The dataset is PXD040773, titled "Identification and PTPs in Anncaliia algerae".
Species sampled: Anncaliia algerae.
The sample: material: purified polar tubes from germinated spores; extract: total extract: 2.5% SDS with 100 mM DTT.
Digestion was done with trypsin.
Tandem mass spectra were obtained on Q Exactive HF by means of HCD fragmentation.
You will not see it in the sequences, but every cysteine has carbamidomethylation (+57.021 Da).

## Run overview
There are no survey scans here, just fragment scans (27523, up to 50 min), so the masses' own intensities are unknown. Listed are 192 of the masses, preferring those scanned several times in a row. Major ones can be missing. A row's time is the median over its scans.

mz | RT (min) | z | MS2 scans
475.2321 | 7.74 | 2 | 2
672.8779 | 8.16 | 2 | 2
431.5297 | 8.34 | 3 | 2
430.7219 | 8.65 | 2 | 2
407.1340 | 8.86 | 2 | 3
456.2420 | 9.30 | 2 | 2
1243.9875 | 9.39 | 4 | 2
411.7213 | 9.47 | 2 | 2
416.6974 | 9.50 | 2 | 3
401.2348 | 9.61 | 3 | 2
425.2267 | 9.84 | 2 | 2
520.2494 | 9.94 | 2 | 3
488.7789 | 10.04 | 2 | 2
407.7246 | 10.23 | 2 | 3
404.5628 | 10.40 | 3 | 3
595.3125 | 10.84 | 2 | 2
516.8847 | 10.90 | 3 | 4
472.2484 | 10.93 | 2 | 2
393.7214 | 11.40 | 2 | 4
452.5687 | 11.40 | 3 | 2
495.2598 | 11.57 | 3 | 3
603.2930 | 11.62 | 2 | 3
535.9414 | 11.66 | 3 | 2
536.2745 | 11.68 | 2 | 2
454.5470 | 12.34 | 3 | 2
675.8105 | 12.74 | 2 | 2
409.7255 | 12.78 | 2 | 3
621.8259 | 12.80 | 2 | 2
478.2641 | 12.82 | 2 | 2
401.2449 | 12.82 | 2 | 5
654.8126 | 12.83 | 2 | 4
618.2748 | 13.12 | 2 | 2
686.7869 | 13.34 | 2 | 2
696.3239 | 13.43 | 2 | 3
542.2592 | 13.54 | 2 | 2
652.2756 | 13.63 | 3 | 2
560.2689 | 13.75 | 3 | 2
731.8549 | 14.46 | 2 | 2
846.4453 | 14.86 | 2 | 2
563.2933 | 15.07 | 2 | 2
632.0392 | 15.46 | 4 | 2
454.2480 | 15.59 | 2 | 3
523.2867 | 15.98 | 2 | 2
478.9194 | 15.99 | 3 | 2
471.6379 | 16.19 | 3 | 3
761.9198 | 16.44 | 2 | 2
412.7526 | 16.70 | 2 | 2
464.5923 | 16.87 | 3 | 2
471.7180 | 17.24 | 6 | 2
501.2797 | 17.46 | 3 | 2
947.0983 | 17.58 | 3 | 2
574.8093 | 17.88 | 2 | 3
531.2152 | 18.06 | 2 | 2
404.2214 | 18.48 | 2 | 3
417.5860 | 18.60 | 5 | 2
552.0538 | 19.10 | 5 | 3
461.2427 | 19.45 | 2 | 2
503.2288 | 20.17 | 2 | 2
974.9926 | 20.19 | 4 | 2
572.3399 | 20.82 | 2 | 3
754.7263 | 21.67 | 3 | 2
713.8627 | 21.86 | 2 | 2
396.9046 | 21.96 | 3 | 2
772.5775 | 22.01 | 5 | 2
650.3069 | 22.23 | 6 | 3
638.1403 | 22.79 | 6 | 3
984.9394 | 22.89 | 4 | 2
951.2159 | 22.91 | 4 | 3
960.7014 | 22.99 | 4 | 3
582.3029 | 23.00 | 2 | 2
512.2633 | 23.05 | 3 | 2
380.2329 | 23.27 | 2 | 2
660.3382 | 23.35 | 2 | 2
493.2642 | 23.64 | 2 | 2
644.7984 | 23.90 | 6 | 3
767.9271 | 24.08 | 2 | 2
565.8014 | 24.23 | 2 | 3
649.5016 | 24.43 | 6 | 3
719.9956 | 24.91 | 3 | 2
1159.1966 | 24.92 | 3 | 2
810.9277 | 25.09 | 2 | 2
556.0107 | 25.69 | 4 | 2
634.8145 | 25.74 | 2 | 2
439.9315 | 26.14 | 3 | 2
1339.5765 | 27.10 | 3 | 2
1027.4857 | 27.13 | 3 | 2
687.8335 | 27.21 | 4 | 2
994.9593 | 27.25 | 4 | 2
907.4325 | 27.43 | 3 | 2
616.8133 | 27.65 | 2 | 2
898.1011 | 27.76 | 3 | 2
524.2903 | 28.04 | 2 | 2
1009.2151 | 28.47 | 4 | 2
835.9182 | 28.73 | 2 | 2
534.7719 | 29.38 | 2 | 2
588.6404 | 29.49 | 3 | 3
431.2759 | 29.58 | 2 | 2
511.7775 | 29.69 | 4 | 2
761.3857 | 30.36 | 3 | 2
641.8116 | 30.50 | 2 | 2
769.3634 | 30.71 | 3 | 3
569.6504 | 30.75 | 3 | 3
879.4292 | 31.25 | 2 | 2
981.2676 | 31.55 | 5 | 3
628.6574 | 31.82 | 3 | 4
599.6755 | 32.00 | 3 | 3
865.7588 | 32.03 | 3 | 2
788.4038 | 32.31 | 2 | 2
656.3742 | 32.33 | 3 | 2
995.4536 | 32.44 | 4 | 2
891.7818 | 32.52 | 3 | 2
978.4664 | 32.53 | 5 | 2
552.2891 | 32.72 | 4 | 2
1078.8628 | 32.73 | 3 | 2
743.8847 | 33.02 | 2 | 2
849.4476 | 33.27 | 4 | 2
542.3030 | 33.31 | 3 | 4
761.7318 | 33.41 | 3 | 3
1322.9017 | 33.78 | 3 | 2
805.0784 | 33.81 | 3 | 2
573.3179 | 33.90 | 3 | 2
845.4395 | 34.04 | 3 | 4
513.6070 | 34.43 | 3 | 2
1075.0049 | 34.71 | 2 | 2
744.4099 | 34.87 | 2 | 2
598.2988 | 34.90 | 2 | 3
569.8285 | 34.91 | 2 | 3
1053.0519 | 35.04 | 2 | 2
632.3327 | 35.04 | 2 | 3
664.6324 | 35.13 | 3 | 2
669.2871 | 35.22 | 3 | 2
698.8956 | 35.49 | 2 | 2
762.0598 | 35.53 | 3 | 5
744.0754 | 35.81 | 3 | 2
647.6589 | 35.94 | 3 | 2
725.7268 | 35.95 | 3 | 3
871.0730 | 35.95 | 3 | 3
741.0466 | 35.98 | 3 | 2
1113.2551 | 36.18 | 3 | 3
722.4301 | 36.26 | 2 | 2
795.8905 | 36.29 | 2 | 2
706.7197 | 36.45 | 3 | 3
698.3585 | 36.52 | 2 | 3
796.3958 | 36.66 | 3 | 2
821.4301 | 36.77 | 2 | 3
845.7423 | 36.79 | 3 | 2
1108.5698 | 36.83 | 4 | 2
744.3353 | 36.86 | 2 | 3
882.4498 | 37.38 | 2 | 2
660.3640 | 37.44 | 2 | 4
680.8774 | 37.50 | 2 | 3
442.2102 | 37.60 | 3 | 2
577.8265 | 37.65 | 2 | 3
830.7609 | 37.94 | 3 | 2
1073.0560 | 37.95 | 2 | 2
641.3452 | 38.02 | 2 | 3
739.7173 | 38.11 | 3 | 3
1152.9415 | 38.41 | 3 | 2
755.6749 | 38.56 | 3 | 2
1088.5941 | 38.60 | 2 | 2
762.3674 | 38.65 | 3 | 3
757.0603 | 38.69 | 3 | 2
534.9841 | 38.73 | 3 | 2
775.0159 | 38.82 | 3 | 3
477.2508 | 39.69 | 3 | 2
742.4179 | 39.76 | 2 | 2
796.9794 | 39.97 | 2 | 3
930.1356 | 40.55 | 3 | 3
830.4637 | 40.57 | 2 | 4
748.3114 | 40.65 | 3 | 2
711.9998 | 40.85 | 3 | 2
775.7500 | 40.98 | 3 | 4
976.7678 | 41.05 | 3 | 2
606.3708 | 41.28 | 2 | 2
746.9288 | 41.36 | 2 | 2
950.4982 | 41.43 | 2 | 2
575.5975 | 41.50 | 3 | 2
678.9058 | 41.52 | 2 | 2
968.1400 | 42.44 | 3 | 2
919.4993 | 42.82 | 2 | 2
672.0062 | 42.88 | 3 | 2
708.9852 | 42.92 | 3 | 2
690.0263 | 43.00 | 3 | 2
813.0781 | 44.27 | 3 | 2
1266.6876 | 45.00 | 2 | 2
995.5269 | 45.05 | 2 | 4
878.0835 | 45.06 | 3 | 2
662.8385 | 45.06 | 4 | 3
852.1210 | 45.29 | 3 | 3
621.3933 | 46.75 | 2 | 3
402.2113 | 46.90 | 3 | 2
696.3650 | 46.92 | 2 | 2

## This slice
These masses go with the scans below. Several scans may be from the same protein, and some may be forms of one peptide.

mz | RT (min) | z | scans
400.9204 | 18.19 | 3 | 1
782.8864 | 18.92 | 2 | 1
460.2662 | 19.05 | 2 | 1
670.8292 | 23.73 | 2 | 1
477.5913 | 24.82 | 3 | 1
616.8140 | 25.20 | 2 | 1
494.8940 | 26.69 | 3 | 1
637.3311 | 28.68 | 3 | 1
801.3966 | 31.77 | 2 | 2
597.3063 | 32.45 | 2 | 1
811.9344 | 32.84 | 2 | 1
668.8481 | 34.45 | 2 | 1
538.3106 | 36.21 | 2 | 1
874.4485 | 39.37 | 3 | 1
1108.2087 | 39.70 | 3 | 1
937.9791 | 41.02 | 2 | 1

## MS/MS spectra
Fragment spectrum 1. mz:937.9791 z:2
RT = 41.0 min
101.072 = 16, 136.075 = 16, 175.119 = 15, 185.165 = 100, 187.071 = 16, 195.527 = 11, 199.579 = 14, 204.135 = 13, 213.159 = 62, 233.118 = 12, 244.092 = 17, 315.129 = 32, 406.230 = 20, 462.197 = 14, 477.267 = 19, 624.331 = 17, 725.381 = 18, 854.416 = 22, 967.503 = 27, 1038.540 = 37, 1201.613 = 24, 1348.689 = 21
Peak assignments:
ion	m/z
imm Q	101.072
imm Y	136.075
a2	185.165
int(AD)	187.071
y2	204.135
b2	213.159
int(DQ)	244.092
int(ADQ)	315.129
y4	406.230
int(ADQF)	462.197
y5	477.267
y6	624.331
y7	725.381
y8	854.416
y9	967.503
y10	1038.540
y11	1201.613
y12	1348.689
Sequence: LVADQFYAIETFATTGK, 99%
Protein: Methionine aminopeptidase, type II (H312_00986, A0A059F2Q0)

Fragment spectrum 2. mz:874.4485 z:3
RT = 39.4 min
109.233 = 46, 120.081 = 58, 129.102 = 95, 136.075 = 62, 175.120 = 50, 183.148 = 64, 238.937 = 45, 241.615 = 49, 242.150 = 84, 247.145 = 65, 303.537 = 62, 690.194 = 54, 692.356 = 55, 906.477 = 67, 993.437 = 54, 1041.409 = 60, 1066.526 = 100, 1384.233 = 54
Peak assignments:
ion	m/z
y1	175.120
b2	242.150
y6	692.356
y8	906.477
y9	1066.526
Sequence: IQSEIKPGMTLNEICTIIESSTR selected as M+1, 60%; or something unlisted, 40%
Protein: Methionine aminopeptidase, type II (H312_00986, A0A059F2Q0), if the peptide is right

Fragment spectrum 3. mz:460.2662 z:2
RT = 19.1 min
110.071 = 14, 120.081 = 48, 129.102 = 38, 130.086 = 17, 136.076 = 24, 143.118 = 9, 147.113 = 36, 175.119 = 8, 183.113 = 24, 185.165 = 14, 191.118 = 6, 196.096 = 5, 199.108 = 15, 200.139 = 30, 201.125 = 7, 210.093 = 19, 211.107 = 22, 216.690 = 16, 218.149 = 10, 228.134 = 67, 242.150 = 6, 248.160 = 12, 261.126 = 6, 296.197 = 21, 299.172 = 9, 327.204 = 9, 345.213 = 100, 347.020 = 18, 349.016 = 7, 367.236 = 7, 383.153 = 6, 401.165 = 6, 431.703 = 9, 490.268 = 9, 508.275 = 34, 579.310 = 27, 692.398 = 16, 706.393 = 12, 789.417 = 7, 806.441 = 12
Peak assignments:
ion	m/z
y1-H2O	129.102
y1-NH3	130.086
imm Y	136.076
y1	147.113
int(PT)	199.108
a2	200.139
b2-NH3	211.107
b2	228.134
y2	248.160
int(YP)	261.126
int(NIA)	299.172
y3-H2O	327.204
y3	345.213
y4-H2O	490.268
y4	508.275
y5	579.310
y6	692.398
y7-NH3	789.417
y7	806.441
Sequence: LNIAYPTK, 99%
Protein: 40S ribosomal protein S6 (H312_01338, A0A059F238)

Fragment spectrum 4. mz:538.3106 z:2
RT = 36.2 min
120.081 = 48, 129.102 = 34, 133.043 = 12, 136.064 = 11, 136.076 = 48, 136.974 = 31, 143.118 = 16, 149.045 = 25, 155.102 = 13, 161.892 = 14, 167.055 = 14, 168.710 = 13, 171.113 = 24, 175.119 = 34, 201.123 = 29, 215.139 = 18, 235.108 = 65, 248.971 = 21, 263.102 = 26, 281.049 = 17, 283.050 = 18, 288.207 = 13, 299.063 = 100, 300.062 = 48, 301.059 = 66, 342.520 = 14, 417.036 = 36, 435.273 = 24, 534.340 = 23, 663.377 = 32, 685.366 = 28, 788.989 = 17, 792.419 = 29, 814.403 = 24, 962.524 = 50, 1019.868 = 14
Peak assignments:
ion	m/z
imm F	120.081
a2	143.118
b2	171.113
y1	175.119
y2	288.207
y3	435.273
y4	534.340
y5	663.377
y6	792.419
y8	962.524
Sequence: IGLEEVFLR, 99%
Protein: Casein kinase II subunit beta (H312_03486, A0A059EWL5)

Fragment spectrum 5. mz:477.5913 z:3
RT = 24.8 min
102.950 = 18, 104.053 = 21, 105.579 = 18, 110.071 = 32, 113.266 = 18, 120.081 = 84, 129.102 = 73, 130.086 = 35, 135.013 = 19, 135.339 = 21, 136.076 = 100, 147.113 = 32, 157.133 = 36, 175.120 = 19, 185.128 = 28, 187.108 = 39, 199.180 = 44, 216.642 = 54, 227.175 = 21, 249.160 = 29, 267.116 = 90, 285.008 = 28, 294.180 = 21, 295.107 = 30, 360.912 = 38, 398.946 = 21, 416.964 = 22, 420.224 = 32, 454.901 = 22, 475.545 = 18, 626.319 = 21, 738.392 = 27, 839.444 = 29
Peak assignments: nothing assigned
Sequence: not identified

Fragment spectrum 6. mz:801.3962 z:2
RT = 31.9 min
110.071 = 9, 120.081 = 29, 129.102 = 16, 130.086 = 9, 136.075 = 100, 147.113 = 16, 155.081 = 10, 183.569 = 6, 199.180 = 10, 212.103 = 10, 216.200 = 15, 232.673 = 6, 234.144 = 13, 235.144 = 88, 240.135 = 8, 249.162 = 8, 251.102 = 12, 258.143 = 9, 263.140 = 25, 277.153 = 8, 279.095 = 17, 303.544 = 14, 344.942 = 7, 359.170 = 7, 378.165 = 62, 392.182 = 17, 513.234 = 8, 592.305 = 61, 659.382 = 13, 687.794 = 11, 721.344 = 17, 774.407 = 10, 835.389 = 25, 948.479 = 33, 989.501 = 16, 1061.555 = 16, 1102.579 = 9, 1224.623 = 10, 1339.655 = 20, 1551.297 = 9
Peak assignments:
ion	m/z
imm F	120.081
y1-H2O	129.102
y1-NH3	130.086
imm Y	136.075
y1	147.113
int(PN)	212.103
y2	234.144
a2	235.144
int(DY-CO)	251.102
b2	263.140
int(YL)	277.153
int(DY)	279.095
int(PNF)	359.170
b3	378.165
int(DYL)	392.182
y5	592.305
y6	721.344
y7	835.389
y8	948.479
y9	1061.555
y10	1224.623
y11	1339.655
Sequence: YVDYLLNEPNFSK, 99%
Protein: Methionine aminopeptidase, type II (H312_00986, A0A059F2Q0)

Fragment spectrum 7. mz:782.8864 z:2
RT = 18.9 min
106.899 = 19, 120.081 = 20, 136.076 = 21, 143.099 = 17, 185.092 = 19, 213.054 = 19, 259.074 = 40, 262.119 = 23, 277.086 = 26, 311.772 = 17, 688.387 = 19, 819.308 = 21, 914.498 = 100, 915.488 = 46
Peak assignments:
ion	m/z
imm F	120.081
b2-H2O	259.074
int(FN)	262.119
b2	277.086
y6	688.387
y8	914.498
Sequence: EM(+15.99)FNIPEGENIKK, 90%
Protein: 40S ribosomal protein S6 (H312_01338, A0A059F238)

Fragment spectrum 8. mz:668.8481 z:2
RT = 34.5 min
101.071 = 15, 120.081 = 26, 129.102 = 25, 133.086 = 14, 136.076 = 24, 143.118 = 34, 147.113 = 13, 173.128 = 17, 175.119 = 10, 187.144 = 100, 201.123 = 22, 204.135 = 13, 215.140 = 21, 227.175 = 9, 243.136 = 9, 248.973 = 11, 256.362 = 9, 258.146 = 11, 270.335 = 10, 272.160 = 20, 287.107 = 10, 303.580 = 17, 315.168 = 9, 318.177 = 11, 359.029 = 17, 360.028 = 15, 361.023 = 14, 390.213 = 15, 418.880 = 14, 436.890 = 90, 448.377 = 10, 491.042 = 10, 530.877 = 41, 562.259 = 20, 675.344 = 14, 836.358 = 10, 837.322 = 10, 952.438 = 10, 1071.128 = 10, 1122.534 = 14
Peak assignments:
ion	m/z
y1-H2O	129.102
imm Y	136.076
y1	147.113
a2	187.144
y2	204.135
b2	215.140
b3	272.160
y3	390.213
y5	562.259
y6	675.344
y8	952.438
Sequence: TIGINYLGDWGK, 99%
Protein: arginine--tRNA ligase (H312_00559, A0A059F567)

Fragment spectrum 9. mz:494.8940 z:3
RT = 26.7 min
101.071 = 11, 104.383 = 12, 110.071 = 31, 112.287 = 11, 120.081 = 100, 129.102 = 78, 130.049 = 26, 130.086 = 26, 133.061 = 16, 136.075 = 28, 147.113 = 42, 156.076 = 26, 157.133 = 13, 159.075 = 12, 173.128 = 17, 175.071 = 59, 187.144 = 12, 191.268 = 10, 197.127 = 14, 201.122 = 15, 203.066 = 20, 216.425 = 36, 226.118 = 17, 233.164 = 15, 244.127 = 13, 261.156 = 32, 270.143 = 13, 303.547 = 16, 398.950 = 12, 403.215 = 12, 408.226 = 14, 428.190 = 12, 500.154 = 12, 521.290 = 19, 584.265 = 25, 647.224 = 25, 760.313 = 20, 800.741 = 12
Peak assignments:
ion	m/z
imm H	110.071
imm F	120.081
y1-H2O	129.102
y1-NH3	130.086
y1	147.113
int(SI-CO)	173.128
a2	175.071
int(SI)	201.122
b2	203.066
y2-NH3	244.127
y2	261.156
y6^2	403.215
y3	408.226
int(DCSH)	500.154
y9^2	584.265
Sequence: DSIDCSHFIFNK, 95%
Protein: Methionine aminopeptidase, type II (H312_00986, A0A059F2Q0)

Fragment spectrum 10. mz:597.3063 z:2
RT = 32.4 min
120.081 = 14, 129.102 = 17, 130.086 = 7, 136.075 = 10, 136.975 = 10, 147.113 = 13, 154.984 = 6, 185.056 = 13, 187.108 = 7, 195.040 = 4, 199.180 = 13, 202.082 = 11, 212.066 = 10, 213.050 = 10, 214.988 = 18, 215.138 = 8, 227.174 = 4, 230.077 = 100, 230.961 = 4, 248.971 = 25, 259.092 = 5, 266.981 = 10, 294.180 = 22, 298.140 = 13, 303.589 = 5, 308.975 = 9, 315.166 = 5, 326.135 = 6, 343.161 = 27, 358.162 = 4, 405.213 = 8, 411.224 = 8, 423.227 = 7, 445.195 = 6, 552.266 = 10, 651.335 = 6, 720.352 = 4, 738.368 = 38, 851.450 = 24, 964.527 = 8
Peak assignments:
ion	m/z
imm F	120.081
y1-H2O	129.102
y1-NH3	130.086
y1	147.113
int(SV)	187.108
int(LL-CO)	199.180
a2	202.082
b2-H2O	212.066
b2-NH3	213.050
int(LL)	227.174
b2	230.077
int(EE)	259.092
y2	294.180
a3	315.166
b3-NH3	326.135
b3	343.161
int(VEE)	358.162
y3-H2O	405.213
y3	423.227
int(SVEE)	445.195
y4	552.266
y5	651.335
y6-H2O	720.352
y6	738.368
y7	851.450
y8	964.527
Sequence: DNLLSVEEFK, 99%
Protein: Large ribosomal subunit protein eL22 (H312_03380, A0A059EW18)

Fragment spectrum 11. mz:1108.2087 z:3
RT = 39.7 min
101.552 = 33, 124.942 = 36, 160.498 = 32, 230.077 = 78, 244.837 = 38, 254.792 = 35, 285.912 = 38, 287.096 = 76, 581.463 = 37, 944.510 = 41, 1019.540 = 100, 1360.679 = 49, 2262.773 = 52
Peak assignments:
ion	m/z
b2	230.077
b3	287.096
y9	1019.540
Sequence: NDGIGFPTGVSINECAAHFTTIPGAEEIYLK selected as M+1, 60%; or something unlisted, 40%
Protein: Methionine aminopeptidase, type II (H312_00986, A0A059F2Q0), if the peptide is right

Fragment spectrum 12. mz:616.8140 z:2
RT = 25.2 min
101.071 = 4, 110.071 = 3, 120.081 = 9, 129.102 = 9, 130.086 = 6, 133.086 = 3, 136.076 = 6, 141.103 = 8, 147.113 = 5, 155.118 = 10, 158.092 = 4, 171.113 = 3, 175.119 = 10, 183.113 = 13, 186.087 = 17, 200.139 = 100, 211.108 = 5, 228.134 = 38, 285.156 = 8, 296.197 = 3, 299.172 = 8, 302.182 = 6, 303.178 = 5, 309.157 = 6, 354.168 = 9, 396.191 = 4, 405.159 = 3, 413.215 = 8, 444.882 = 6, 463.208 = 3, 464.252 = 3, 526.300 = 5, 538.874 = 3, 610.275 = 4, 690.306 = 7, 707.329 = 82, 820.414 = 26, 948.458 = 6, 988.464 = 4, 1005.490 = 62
Peak assignments:
ion	m/z
imm Q	101.071
imm F	120.081
y1-NH3	158.092
int(IG)	171.113
y1	175.119
int(GQ)	186.087
a2	200.139
b2-NH3	211.108
b2	228.134
b3	285.156
int(IGQ)	299.172
y2	303.178
y5^2	354.168
b4-NH3	396.191
int(PFC)	405.159
b4	413.215
y3	463.208
b5	526.300
y4	610.275
y5-NH3	690.306
y5	707.329
y6	820.414
y8-NH3	988.464
y8	1005.490
Sequence: NIGQLPFCQR, 99%
Protein: Methionine aminopeptidase, type II (H312_00986, A0A059F2Q0)

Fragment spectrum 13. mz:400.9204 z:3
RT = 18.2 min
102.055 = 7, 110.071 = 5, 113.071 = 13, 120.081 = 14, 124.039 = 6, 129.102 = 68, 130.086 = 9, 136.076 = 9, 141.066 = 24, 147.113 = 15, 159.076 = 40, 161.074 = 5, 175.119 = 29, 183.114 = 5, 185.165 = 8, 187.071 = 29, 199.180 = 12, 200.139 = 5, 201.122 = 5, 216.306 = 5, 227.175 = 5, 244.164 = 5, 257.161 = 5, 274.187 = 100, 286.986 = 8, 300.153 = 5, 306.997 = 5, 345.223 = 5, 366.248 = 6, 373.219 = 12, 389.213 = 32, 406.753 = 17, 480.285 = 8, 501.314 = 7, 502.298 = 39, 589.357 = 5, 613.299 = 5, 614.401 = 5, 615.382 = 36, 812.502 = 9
Peak assignments:
ion	m/z
imm F	120.081
y1	175.119
y3	373.219
y7^2	406.753
y8^2	480.285
y4	501.314
y5	614.401
y7	812.502
Sequence: IKFPTIKPTR, 99%
Protein: 40S ribosomal protein S6 (H312_01338, A0A059F238)

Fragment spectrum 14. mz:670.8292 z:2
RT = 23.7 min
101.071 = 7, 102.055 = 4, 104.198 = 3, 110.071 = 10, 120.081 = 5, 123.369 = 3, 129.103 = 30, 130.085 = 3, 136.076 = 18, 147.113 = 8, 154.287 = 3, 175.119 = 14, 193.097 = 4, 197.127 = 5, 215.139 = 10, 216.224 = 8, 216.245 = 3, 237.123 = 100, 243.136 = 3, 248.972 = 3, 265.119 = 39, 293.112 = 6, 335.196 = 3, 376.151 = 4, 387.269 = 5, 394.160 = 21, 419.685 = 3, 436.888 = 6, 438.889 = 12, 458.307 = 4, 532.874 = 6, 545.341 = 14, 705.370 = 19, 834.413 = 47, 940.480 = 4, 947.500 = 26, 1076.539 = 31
Peak assignments:
ion	m/z
imm E	102.055
imm Y	136.076
y1	175.119
int(EI-CO)	215.139
a2	237.123
int(EI)	243.136
b2	265.119
int(YE)	293.112
b3-H2O	376.151
y3	387.269
b3	394.160
y4	458.307
y5	545.341
y6	705.370
y7	834.413
y8	947.500
y9	1076.539
Sequence: TYEIECSALVR, 99%
Protein: Large ribosomal subunit protein eL22 (H312_03380, A0A059EW18)

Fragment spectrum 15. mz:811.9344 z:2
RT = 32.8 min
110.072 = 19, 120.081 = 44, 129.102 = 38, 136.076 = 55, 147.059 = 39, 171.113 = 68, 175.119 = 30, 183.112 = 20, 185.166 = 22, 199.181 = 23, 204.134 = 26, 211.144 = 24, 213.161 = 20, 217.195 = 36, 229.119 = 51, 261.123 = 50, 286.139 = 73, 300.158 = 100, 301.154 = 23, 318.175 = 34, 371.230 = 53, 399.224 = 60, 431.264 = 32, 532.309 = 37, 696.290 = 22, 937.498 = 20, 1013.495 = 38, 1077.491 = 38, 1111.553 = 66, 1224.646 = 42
Peak assignments:
ion	m/z
y1-H2O	129.102
imm Y	136.076
b2	171.113
int(VI-CO)	185.166
y2	204.134
int(VI)	213.161
int(EV)	229.119
int(GEV)	286.139
b3	300.158
y3-NH3	301.154
y3	318.175
a4	371.230
b4	399.224
y4	431.264
y5	532.309
y8	937.498
y10	1111.553
y11	1224.646
Sequence: IGEVISSYELTLNGK, 99%
Protein: Methionine aminopeptidase, type II (H312_00986, A0A059F2Q0)

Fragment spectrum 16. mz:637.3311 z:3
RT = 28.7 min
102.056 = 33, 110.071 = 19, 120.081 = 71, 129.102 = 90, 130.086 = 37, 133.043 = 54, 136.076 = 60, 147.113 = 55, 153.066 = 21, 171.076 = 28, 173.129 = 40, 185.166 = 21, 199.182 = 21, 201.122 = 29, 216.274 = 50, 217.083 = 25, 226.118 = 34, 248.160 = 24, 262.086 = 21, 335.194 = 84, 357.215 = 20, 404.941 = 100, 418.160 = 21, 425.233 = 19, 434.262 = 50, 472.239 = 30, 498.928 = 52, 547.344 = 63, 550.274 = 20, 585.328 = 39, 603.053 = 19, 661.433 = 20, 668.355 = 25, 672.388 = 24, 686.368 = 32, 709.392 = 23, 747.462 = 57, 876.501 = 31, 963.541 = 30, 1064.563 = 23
Peak assignments:
ion	m/z
imm E	102.056
y1-H2O	129.102
y1-NH3	130.086
imm C(cam)	133.043
y1	147.113
int(SI-CO)	173.129
int(SI)	201.122
int(SE)	217.083
b2-H2O	226.118
y2	248.160
int(TC)	262.086
y3	335.194
b3	357.215
y4	434.262
b4	472.239
y5	547.344
b5	585.328
b6-H2O	668.355
b6	686.368
y7	747.462
y8	876.501
y9	963.541
y10	1064.563
Sequence: DKIDLTCTSESIIVSTK, 99%
Protein: Large ribosomal subunit protein eL22 (H312_03380, A0A059EW18)

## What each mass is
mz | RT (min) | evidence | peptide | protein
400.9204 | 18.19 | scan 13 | IKFPTIKPTR | 40S ribosomal protein S6 (A0A059F238)
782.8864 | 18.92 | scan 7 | EM(+15.99)FNIPEGENIKK | 40S ribosomal protein S6 (A0A059F238)
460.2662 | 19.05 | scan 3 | LNIAYPTK | 40S ribosomal protein S6 (A0A059F238)
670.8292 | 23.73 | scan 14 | TYEIECSALVR | Large ribosomal subunit protein eL22 (A0A059EW18)
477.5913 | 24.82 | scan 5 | unknown | -
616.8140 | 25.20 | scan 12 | NIGQLPFCQR | Methionine aminopeptidase, type II (A0A059F2Q0)
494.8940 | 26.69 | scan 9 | DSIDCSHFIFNK | Methionine aminopeptidase, type II (A0A059F2Q0)
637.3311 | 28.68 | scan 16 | DKIDLTCTSESIIVSTK | Large ribosomal subunit protein eL22 (A0A059EW18)
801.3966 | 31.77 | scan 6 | YVDYLLNEPNFSK | Methionine aminopeptidase, type II (A0A059F2Q0)
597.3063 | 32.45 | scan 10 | DNLLSVEEFK | Large ribosomal subunit protein eL22 (A0A059EW18)
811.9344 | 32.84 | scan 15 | IGEVISSYELTLNGK | Methionine aminopeptidase, type II (A0A059F2Q0)
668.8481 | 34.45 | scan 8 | TIGINYLGDWGK | arginine--tRNA ligase (A0A059F567)
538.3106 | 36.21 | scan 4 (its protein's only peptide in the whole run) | IGLEEVFLR | Casein kinase II subunit beta (A0A059EWL5) (rests on one peptide)
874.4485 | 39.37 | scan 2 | IQSEIKPGMTLNEICTIIESSTR selected as M+1 (uncertain) | Methionine aminopeptidase, type II (A0A059F2Q0), if the peptide is right
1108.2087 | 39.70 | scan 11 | NDGIGFPTGVSINECAAHFTTIPGAEEIYLK selected as M+1 (uncertain) | Methionine aminopeptidase, type II (A0A059F2Q0), if the peptide is right
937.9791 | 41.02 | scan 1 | LVADQFYAIETFATTGK | Methionine aminopeptidase, type II (A0A059F2Q0)

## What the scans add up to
- Scans 1, 6, 9, 12 and 15: 5 peptides of Methionine aminopeptidase, type II (H312_00986, A0A059F2Q0). These scans cover residues 176-190, 227-243, 248-259 and 280-302 of its 352 residues. Scans 2 and 11 may belong here too.
- Scans 3, 7 and 13: 3 peptides of 40S ribosomal protein S6 (H312_01338, A0A059F238). These scans cover residues 3-10, 142-154 and 170-179 of its 215 residues.
- Scans 10, 14 and 16: 3 peptides of Large ribosomal subunit protein eL22 (H312_03380, A0A059EW18). These scans cover residues 11-31 and 49-65 of its 116 residues.